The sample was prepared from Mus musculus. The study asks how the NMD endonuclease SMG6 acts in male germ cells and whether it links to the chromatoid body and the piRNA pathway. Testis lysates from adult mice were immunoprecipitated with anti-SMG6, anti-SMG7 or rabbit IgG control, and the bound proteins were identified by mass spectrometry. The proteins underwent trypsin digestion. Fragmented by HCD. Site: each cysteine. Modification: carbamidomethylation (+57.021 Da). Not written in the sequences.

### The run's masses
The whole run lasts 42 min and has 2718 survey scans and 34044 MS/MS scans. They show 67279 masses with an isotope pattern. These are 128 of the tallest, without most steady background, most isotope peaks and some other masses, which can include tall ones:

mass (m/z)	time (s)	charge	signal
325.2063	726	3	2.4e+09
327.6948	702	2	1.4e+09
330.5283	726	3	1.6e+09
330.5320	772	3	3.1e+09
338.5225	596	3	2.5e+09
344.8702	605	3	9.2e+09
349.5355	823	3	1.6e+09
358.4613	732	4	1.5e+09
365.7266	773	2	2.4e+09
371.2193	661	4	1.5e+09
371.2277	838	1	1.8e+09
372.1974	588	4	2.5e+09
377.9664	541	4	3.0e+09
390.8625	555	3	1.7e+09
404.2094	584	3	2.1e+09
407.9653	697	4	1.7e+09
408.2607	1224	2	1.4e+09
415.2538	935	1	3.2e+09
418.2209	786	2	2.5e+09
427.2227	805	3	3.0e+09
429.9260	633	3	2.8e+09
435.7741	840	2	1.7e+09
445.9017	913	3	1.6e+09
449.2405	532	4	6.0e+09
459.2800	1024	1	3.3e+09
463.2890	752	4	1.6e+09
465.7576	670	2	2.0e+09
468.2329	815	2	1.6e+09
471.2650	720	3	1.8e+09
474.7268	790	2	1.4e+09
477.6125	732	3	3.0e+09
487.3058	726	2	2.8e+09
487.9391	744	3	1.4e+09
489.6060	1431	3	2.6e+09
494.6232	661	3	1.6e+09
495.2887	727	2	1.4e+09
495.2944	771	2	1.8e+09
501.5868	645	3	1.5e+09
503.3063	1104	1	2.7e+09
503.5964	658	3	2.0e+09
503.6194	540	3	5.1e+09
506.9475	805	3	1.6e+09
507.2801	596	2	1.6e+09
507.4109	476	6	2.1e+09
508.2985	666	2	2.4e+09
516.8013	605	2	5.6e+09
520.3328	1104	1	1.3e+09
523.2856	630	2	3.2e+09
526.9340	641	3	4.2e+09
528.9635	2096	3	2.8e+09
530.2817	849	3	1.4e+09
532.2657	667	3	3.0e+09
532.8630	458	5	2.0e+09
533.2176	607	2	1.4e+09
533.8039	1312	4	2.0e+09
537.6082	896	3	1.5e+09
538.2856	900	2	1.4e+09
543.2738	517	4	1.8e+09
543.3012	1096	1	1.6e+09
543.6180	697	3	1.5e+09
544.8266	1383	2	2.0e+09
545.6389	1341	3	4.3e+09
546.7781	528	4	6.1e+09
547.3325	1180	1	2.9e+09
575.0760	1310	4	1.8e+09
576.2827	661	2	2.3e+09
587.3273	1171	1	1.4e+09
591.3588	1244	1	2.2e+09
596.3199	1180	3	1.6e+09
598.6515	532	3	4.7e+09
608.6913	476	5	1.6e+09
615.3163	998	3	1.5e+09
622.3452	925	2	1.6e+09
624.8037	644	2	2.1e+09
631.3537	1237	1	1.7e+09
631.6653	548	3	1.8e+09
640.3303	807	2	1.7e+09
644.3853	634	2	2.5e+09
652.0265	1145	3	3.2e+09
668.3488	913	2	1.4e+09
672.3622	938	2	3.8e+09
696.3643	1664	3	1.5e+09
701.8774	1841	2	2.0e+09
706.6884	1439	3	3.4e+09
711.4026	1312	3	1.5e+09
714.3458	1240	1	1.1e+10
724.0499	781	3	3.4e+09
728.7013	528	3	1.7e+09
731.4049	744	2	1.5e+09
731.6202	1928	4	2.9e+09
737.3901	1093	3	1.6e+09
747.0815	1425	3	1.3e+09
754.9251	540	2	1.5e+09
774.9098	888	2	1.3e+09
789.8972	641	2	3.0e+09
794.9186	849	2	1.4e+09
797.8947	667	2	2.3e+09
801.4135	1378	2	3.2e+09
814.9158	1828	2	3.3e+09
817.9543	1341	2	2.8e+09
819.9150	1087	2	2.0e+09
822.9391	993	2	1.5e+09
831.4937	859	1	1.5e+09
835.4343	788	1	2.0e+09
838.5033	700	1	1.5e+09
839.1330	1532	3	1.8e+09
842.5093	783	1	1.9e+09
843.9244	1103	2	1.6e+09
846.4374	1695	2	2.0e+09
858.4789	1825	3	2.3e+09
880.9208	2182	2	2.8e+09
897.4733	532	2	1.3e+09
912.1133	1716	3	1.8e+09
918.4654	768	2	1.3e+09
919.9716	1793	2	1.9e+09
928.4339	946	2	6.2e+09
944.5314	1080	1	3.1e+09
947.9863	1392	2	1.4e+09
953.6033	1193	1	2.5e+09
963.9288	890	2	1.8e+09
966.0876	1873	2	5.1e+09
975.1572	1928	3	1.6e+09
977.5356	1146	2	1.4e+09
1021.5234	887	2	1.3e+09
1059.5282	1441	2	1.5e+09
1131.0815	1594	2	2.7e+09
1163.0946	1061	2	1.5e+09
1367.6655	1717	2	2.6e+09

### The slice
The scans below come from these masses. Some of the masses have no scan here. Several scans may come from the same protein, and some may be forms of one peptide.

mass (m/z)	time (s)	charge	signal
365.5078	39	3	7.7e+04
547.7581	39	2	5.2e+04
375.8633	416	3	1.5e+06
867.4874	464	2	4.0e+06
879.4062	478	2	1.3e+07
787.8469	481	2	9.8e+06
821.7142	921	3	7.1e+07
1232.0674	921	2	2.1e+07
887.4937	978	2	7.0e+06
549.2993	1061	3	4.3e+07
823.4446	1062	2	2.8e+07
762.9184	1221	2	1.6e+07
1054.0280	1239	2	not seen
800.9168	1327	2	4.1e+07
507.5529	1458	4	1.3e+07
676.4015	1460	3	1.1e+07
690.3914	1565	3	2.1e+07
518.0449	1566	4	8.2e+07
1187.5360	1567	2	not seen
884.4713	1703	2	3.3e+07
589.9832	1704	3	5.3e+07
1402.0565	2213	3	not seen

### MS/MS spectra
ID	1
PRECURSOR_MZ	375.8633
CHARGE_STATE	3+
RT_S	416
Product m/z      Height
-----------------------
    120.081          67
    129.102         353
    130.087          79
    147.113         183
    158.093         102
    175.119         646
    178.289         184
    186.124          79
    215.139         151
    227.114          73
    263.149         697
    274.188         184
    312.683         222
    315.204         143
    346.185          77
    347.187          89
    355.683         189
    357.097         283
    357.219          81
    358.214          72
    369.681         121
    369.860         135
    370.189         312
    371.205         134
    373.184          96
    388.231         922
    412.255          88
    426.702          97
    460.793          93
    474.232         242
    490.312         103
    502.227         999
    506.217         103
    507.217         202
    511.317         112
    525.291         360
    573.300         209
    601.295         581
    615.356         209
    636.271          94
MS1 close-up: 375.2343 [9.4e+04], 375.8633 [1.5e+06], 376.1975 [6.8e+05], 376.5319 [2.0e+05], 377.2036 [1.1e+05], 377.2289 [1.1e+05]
ID: SREEVHNVR
Chance of being right: 99%
Runners-up: none
From: Pyruvate dehydrogenase E1 component subunit alpha, testis-specific form, mitochondrial (Pdha2, P35487)
Ions assigned: y1-NH3 (158.09), y1 (175.12), b2-NH3 (227.11), y4 2+ (263.15), y2 (274.19), y5 2+ (312.68), b6 2+ (369.68), p-H2O 3+ (369.86), p-NH3 3+ (370.19), y3-NH3 (371.21), b3 (373.18), y3 (388.23), b7 2+ (426.70), a4 (474.23), b4 (502.23), y4 (525.29), a5 (573.30), b5 (601.30)

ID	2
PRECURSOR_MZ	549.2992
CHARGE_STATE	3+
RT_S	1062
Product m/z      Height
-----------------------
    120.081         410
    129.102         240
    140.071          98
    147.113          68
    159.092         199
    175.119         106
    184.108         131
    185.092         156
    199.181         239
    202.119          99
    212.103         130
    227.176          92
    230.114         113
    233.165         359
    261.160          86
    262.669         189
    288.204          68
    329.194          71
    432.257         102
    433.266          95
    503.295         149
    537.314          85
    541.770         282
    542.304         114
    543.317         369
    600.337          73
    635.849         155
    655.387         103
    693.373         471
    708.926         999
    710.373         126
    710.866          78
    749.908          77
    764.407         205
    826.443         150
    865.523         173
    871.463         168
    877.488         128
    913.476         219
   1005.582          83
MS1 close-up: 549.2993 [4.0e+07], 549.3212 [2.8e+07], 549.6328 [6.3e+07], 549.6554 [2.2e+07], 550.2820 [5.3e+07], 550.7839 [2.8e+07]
ID: FLDAGHKLNFAVASR
Chance of being right: 99%
Runners-up: none
From: Protein disulfide-isomerase A3 (Pdia3, P27773)
Ions assigned: imm(F) (120.08), y1 (175.12), a2 (233.17), b2 (261.16), y4 (432.26), y5 (503.30), y11 2+ (600.34), y12 2+ (635.85), y13 2+ (693.37), y14 2+ (749.91), y7 (764.41), y8 (877.49), y9 (1005.58)

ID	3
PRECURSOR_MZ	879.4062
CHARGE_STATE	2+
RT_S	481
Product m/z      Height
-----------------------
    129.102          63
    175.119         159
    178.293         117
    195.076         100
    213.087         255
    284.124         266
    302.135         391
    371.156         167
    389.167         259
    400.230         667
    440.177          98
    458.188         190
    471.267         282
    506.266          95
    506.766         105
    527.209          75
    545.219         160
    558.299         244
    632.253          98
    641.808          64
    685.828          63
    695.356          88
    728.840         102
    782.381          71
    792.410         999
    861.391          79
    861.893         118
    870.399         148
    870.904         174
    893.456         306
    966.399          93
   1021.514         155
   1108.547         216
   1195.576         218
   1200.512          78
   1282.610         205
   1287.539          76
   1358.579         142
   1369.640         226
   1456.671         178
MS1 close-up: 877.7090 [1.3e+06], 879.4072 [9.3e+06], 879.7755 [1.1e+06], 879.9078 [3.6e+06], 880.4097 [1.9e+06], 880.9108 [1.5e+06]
ID: [+42.0106]-STASSSSSQTPHSAPQR
Chance of being right: 99%
Runners-up: none
From: Glucocorticoid-induced transcript 1 protein (Glcci1, Q8K3I9)
Ions assigned: y1 (175.12), b2-H2O (213.09), b3-H2O (284.12), b3 (302.14), b4-H2O (371.16), b4 (389.17), y3 (400.23), b5-H2O (458.19), y4 (471.27), b6-H2O (545.22), y5 (558.30), b7-H2O (632.25), y12 2+ (641.81), y6 (695.36), y14 2+ (728.84), y7 (792.41), p-H2O 2+ (870.40), p-H2O 2+ isotope (870.90), y8 (893.46), b10 (966.40), y9 (1021.51), y10 (1108.55), y11 (1195.58), b12 (1200.51), y12 (1282.61), b13 (1287.54), b14 (1358.58), y13 (1369.64), y14 (1456.67)

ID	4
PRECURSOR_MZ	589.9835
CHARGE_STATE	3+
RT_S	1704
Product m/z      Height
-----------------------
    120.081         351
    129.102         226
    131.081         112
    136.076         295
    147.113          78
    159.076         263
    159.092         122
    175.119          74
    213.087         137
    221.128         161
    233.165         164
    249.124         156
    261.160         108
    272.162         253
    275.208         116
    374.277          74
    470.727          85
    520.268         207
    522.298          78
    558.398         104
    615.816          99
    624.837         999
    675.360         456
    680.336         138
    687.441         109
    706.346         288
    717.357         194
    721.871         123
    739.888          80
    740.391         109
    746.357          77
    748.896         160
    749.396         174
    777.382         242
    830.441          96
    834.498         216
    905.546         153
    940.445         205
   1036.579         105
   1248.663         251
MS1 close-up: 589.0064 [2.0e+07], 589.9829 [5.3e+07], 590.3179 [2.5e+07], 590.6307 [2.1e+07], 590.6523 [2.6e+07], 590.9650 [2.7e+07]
ID: TGLFTPDMAFEAIVKK
Chance of being right: 99%
Runners-up: none
From: a variant or close relative of Dynamin-2 (Dnm2, P39054)
Ions assigned: imm(F) (120.08), y1-H2O (129.10), a2 (131.08), y1 (147.11), b2 (159.08), internal-PD (213.09), internal-FT-CO (221.13), internal-LF-CO (233.17), internal-FT (249.12), internal-LF (261.16), b3 (272.16), y2 (275.21), y3 (374.28), y5 (558.40), y11 2+ (624.84), y12 2+ (675.36), y6 (687.44), y13-H2O 2+ (739.89), y13-H2O 2+ isotope (740.39), y13 2+ (748.90), y13 2+ isotope (749.40), y8 (905.55), y9 (1036.58), y11 (1248.66)

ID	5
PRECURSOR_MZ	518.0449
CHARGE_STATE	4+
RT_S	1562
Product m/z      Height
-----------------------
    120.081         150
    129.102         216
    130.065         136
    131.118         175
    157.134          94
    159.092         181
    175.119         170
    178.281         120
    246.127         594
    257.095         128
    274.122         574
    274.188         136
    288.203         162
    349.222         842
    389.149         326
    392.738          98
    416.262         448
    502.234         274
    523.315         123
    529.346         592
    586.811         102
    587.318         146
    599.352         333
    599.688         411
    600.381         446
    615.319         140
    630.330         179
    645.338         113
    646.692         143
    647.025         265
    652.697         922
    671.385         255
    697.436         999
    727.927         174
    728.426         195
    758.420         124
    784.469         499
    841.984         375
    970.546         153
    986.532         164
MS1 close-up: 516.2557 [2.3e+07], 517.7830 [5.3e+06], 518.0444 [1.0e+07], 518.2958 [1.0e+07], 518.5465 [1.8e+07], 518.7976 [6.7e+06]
ID: ICLDILKDKWSPALQIR
Chance of being right: 99%
Runners-up: none
From: Ubiquitin-conjugating enzyme E2 N (Ube2n, P61089)
Ions assigned: imm(W) (159.09), y1 (175.12), a2 (246.13), b2 (274.12), y2 (288.20), y6 2+ (349.22), internal-CLD (389.15), y7 2+ (392.74), y3 (416.26), b4 (502.23), y13 3+ (523.32), y4 (529.35), y15 3+ (599.35), y15 3+ isotope (599.69), y5 (600.38), b5 (615.32), y16 3+ (652.70), y11 2+ (671.39), y6 (697.44), y12 2+ (727.93), y12 2+ isotope (728.43), y7 (784.47), y14 2+ (841.98), y8 (970.55)

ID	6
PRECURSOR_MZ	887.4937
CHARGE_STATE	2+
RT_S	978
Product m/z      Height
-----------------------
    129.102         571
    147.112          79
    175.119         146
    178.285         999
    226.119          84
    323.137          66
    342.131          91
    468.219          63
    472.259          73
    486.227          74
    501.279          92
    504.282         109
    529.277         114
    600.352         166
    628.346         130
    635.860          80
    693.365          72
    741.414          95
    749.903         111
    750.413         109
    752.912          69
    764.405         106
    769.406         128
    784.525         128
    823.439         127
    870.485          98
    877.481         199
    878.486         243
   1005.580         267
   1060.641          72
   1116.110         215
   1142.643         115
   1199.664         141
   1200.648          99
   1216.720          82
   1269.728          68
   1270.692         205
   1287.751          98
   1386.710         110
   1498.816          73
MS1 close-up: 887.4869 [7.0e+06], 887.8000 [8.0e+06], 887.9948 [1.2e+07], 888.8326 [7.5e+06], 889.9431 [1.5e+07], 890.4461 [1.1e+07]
Compared with scan 2, this peptide measures about 128.10 Da heavier. The peaks in common include that scan's y1, y7, y8, y9, y12 2+, y13 2+ and y14 2+.
ID: KFLDAGHKLNFAVASR
Chance of being right: 99%
Runners-up: none
From: Protein disulfide-isomerase A3 (Pdia3, P27773)
Ions assigned: y1 (175.12), b4 (504.28), y12 2+ (635.86), y13 2+ (693.37), y14 2+ (749.90), y7 (764.41), b7 (769.41), y15 2+ (823.44), y8 (877.48), p-H2O 2+ (878.49), y9 (1005.58), y10 (1142.64), y11 (1199.66), y12 (1270.69), y14 (1498.82)

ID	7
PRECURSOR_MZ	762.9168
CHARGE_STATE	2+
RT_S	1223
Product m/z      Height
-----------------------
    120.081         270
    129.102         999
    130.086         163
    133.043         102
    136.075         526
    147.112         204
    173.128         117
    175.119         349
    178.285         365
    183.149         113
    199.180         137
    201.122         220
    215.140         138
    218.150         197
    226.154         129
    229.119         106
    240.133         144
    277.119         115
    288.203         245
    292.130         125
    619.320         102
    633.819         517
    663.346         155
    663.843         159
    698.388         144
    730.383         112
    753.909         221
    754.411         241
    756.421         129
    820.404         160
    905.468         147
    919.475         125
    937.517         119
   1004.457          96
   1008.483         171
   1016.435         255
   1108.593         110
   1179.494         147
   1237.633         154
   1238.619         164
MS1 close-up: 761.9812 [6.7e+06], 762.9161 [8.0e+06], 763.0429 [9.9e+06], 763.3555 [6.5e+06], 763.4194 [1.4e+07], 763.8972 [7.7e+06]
ID: none found

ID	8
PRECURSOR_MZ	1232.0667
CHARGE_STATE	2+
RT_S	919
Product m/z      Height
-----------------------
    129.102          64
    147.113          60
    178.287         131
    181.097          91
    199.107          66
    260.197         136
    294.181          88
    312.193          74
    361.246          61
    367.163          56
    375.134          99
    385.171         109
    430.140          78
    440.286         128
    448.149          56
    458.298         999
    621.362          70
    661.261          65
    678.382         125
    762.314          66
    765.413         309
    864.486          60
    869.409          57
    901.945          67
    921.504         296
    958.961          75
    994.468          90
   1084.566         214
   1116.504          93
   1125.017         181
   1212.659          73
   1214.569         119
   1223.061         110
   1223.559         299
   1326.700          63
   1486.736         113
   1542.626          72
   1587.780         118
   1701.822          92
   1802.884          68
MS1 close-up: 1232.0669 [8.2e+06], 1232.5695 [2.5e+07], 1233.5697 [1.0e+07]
ID: VDCTANTNTCNKYGVSGYPTLK
Chance of being right: 99%
Runners-up: none
From: Protein disulfide-isomerase A3 (Pdia3, P27773)
Ions assigned: y1-H2O (129.10), y1 (147.11), internal-PT-H2O (181.10), internal-PT (199.11), y2 (260.20), internal-PTL-H2O (294.18), internal-PTL (312.19), y3 (361.25), b3 (375.13), y4-H2O (440.29), internal-DCTA (448.15), y4 (458.30), y5 (621.36), b6 (661.26), y6 (678.38), b7 (762.31), y7 (765.41), y8 (864.49), y16 2+ (901.95), y9 (921.50), y17 2+ (958.96), y18 2+ (994.47), y10 (1084.57), y20-NH3 2+ (1116.50), y20 2+ (1125.02), y11 (1212.66), p-H2O 2+ (1223.06), p-NH3 2+ (1223.56), y12 (1326.70), y13 (1486.74), b13 (1542.63), y14 (1587.78), y15 (1701.82), y16 (1802.88)

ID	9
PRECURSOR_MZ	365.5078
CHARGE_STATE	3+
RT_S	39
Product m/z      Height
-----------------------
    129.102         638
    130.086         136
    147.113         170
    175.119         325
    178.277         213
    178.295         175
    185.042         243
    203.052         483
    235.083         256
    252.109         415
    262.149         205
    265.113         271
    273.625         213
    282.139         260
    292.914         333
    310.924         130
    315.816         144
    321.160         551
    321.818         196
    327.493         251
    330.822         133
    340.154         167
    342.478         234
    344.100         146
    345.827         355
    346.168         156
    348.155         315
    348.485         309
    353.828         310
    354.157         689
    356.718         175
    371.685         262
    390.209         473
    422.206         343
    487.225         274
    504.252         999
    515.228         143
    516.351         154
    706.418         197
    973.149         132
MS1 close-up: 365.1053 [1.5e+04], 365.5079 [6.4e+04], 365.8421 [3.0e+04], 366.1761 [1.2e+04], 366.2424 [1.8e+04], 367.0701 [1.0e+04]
ID: NHTTHNQSR
Chance of being right: 99%
Runners-up: none
From: Large ribosomal subunit protein eL29 (Rpl29, P47915)
Ions assigned: y1 (175.12), b2-NH3 (235.08), b2 (252.11), y2 (262.15), y5 2+ (321.16), y8 3+ (327.49), y6 2+ (371.69), y3 (390.21), y7 2+ (422.21), y4-NH3 (487.23), y4 (504.25)

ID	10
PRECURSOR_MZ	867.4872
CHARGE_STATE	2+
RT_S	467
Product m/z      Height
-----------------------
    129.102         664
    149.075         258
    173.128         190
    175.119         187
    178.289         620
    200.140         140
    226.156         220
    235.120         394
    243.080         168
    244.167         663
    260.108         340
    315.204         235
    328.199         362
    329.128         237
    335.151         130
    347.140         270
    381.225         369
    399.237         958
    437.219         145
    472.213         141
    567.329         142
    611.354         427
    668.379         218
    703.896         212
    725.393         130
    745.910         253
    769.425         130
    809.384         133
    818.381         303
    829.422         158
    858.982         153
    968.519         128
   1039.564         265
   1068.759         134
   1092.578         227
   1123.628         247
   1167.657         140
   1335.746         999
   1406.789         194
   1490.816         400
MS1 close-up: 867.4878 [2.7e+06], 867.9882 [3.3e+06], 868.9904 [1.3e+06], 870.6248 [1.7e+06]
ID: AGAKAPAKAQASAPAQAPK
Chance of being right: 99%
Runners-up: none
From: Large ribosomal subunit protein eL29 (Rpl29, P47915)
Ions assigned: y1-H2O (129.10), internal-AK (200.14), y2-H2O (226.16), y2 (244.17), y3 (315.20), b4 (328.20), b5-H2O (381.23), b5 (399.24), b7 (567.33), y6 (611.35), y14 2+ (668.38), y15 2+ (703.90), b17 2+ (745.91), y8 (769.43), p-NH3 2+ (858.98), y10 (968.52), y11 (1039.56), b13 (1123.63), y12 (1167.66), y14 (1335.75), y15 (1406.79), b17 (1490.82)

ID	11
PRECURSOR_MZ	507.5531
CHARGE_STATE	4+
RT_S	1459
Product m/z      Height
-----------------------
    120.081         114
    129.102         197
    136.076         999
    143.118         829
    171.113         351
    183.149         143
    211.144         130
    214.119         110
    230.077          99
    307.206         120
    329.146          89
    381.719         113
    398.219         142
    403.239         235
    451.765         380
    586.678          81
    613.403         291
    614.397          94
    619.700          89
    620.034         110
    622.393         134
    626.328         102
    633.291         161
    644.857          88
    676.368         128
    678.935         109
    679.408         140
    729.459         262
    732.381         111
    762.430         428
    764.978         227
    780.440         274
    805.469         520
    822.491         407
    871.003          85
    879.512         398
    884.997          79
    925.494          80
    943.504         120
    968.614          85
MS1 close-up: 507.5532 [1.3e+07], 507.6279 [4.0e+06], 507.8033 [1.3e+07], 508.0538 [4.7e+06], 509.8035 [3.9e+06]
ID: AVVNDATIFKLELPLKQK
Chance of being right: 99%
Runners-up: none
From: Cullin-5 (Cul5, Q9D5V5)
Ions assigned: imm(F) (120.08), y1-H2O (129.10), a2 (143.12), b2 (171.11), internal-LP-CO (183.15), internal-LP (211.14), internal-VN (214.12), internal-ND (230.08), y5 2+ (307.21), internal-VND (329.15), y15 3+ (586.68), y5 (613.40), y16 3+ (619.70), y16 3+ isotope (620.03), y10 2+ (622.39), y11 2+ (678.94), y12 2+ (729.46), y13 2+ (764.98), y14 2+ (822.49), y15-NH3 2+ (871.00), y15 2+ (879.51), y8 (968.61)

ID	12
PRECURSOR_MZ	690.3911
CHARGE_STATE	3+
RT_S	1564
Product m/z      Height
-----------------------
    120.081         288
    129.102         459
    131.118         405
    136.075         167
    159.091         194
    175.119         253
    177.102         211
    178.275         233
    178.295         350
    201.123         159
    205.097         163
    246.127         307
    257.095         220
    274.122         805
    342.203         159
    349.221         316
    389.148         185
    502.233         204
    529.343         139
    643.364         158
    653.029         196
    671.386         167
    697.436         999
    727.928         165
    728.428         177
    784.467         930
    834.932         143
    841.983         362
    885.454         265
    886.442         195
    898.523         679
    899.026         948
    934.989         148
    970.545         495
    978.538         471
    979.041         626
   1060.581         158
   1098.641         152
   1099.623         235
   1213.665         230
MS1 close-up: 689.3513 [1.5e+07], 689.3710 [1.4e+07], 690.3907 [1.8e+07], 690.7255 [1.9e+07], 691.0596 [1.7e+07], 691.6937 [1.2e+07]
The same neutral mass as scan 5, at another charge and at about the same time. Recurring here: that scan's y4, y6, y6 2+, y7, y8, y11 2+, y12 2+ and y14 2+.
ID: ICLDILKDKWSPALQIR
Chance of being right: 99%
Runners-up: none
From: Ubiquitin-conjugating enzyme E2 N (Ube2n, P61089)
Ions assigned: imm(W) (159.09), y1 (175.12), a2 (246.13), b2 (274.12), internal-LDI (342.20), y6 2+ (349.22), internal-CLD (389.15), b4 (502.23), y4 (529.34), y11 2+ (671.39), y6 (697.44), y12 2+ (727.93), y12 2+ isotope (728.43), y7 (784.47), y14 2+ (841.98), y15 2+ (898.52), y15 2+ isotope (899.03), y8 (970.55), y16 2+ (978.54), y16 2+ isotope (979.04), y9 (1098.64), b9 (1099.62), y10 (1213.67)

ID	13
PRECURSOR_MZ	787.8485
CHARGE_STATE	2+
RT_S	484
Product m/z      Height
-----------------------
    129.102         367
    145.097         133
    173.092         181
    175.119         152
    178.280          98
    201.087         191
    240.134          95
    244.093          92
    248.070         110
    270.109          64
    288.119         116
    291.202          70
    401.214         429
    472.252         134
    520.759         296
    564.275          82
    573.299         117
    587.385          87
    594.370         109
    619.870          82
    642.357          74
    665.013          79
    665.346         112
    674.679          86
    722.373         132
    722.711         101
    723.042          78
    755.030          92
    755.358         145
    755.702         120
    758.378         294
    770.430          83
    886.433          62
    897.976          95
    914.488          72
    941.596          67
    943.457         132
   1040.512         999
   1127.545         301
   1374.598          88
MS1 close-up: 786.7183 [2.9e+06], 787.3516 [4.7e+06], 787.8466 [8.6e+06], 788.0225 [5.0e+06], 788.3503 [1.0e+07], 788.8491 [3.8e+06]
ID: AESCSPGQGQTAPER
Chance of being right: 99%
Runners-up: none
From: Spermatogenesis associated 31 subfamily D, member 1B (Spata31d1b, E9QA57)
Ions assigned: a2 (173.09), y1 (175.12), b2 (201.09), internal-SC (248.07), b3-H2O (270.11), b3 (288.12), y3 (401.21), y4 (472.25), y10 2+ (520.76), y11 2+ (564.28), y5 (573.30), y7 (758.38), y8 (886.43), y9 (943.46), y10 (1040.51), y11 (1127.55), y13 (1374.60)

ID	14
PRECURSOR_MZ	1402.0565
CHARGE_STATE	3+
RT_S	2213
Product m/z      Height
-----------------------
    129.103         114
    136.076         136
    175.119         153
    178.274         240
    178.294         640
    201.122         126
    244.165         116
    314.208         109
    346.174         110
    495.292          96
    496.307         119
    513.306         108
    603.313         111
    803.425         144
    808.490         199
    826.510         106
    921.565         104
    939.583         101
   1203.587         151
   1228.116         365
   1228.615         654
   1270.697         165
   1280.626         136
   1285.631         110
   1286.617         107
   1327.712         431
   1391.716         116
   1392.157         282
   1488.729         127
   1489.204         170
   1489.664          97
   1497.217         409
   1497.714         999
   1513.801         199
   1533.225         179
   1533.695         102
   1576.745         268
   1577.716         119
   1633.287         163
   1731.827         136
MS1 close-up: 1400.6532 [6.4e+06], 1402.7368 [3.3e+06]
ID: TVLLSIQALLSAPNPDDPLAN[+0.9840]DVAEQWKTNEAQAIETAR
Chance of being right: 25%
Runners-up: TVLLSIQALLSAPN[+0.9840]PDDPLANDVAEQWKTNEAQAIETAR - 25%; TVLLSIQALLSAPNPDDPLANDVAEQ[+0.9840]WKTNEAQAIETAR - 15%
The site of the modification is ambiguous.
From: Ubiquitin-conjugating enzyme E2 N (Ube2n, P61089), if the peptide is right
Ions assigned, taking the likeliest candidate: y1 (175.12), b2 (201.12), b3 (314.21), b5-H2O (496.31), b8-H2O (808.49), b8 (826.51), b9-H2O (921.57), b9 (939.58), y11 (1203.59), y22 2+ (1228.62), y25 2+ (1392.16), y27-H2O 2+ (1488.73), y27-NH3 2+ (1489.20), y27 2+ (1497.71), y28 2+ (1533.23), y29 2+ (1576.75), y30 2+ (1633.29)

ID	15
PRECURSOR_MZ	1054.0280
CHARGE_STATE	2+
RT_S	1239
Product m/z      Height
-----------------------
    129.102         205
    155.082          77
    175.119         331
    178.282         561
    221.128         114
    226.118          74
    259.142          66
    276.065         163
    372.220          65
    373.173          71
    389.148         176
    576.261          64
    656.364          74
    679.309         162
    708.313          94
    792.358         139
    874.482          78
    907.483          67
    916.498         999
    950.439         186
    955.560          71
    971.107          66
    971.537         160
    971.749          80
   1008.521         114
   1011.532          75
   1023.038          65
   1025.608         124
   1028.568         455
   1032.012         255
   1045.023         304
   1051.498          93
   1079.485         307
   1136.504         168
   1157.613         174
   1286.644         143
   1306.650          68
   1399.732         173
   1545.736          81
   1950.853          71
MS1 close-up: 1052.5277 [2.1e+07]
ID: CDLYRLEEGPPTSTVLTR
Chance of being right: 99%
Runners-up: none
From: Pyruvate dehydrogenase E1 component subunit alpha, testis-specific form, mitochondrial (Pdha2, P35487)
Ions assigned: internal-GP (155.08), y1 (175.12), y2-NH3 (259.14), b2 (276.07), y3-NH3 (372.22), b3 (389.15), b5 (708.31), y16-H2O 2+ (907.48), y16 2+ (916.50), b7 (950.44), y10 (1028.57), p-H2O 2+ (1045.02), b8 (1079.49), b9 (1136.50), y11 (1157.61), y12 (1286.64), y13 (1399.73)

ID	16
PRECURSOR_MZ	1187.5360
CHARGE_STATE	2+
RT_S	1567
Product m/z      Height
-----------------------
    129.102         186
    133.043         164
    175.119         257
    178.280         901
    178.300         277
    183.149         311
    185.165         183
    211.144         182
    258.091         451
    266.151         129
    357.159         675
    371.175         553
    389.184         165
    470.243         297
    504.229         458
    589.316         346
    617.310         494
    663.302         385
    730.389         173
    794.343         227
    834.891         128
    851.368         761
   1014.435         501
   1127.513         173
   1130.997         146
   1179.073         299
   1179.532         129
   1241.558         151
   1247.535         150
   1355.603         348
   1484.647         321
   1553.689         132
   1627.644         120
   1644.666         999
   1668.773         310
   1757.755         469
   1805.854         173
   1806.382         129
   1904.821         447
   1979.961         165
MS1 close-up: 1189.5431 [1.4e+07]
ID: LPCVFICENNLYGMGTSNER
Chance of being right: 99%
Runners-up: none
From: Pyruvate dehydrogenase E1 component subunit alpha, testis-specific form, mitochondrial (Pdha2, P35487)
Ions assigned: imm(C(cam)) (133.04), y1 (175.12), a2 (183.15), b2 (211.14), internal-PC (258.09), internal-PCV (357.16), b3 (371.18), b4 (470.24), internal-PCVF (504.23), a5 (589.32), b5 (617.31), y6 (663.30), b6 (730.39), y7 (794.34), y8 (851.37), y9 (1014.44), y10 (1127.51), y19 2+ (1131.00), y11 (1241.56), b10 (1247.54), y12 (1355.60), y13 (1484.65), y14-NH3 (1627.64), y14 (1644.67), y15 (1757.76), y16 (1904.82)

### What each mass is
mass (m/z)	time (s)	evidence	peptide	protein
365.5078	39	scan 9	NHTTHNQSR	Rpl29
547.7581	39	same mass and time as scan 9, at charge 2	NHTTHNQSR	Rpl29
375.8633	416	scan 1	SREEVHNVR	Pdha2
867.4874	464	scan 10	AGAKAPAKAQASAPAQAPK	Rpl29
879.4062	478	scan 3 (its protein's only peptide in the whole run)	[+42.0106]-STASSSSSQTPHSAPQR	Glcci1 (rests on one peptide)
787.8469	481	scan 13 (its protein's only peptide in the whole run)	AESCSPGQGQTAPER	Spata31d1b (rests on one peptide)
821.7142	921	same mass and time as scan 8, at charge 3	VDCTANTNTCNKYGVSGYPTLK	Pdia3
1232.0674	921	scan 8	VDCTANTNTCNKYGVSGYPTLK	Pdia3
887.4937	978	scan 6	KFLDAGHKLNFAVASR	Pdia3
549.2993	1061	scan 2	FLDAGHKLNFAVASR	Pdia3
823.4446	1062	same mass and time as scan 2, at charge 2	FLDAGHKLNFAVASR	Pdia3
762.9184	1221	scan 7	unassigned	-
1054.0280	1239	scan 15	CDLYRLEEGPPTSTVLTR	Pdha2
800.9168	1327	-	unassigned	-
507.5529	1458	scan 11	AVVNDATIFKLELPLKQK	Cul5
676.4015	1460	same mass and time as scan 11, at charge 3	AVVNDATIFKLELPLKQK	Cul5
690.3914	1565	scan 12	ICLDILKDKWSPALQIR	Ube2n
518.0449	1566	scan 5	ICLDILKDKWSPALQIR	Ube2n
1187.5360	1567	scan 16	LPCVFICENNLYGMGTSNER	Pdha2
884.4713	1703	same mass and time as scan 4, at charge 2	TGLFTPDMAFEAIVKK	a variant or close relative of Dnm2
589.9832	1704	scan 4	TGLFTPDMAFEAIVKK	a variant or close relative of Dnm2
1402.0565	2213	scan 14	TVLLSIQALLSAPNPDDPLAN[+0.9840]DVAEQWKTNEAQAIETAR (only a guess)	Ube2n, if the peptide is right

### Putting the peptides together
- Scans 1, 15 and 16: 3 peptides of Pyruvate dehydrogenase E1 component subunit alpha, testis-specific form, mitochondrial (Pdha2, P35487). These scans cover residues 42-59, 217-236 and 304-312 of its 391 residues.
- Scans 2, 6 and 8: 3 peptides of Protein disulfide-isomerase A3 (Pdia3, P27773). These scans cover residues 83-104 and 289-304 of its 505 residues.
- Scans 9 and 10: 2 peptides of Large ribosomal subunit protein eL29 (Rpl29, P47915). These scans cover residues 6-14 and 127-145 of its 160 residues.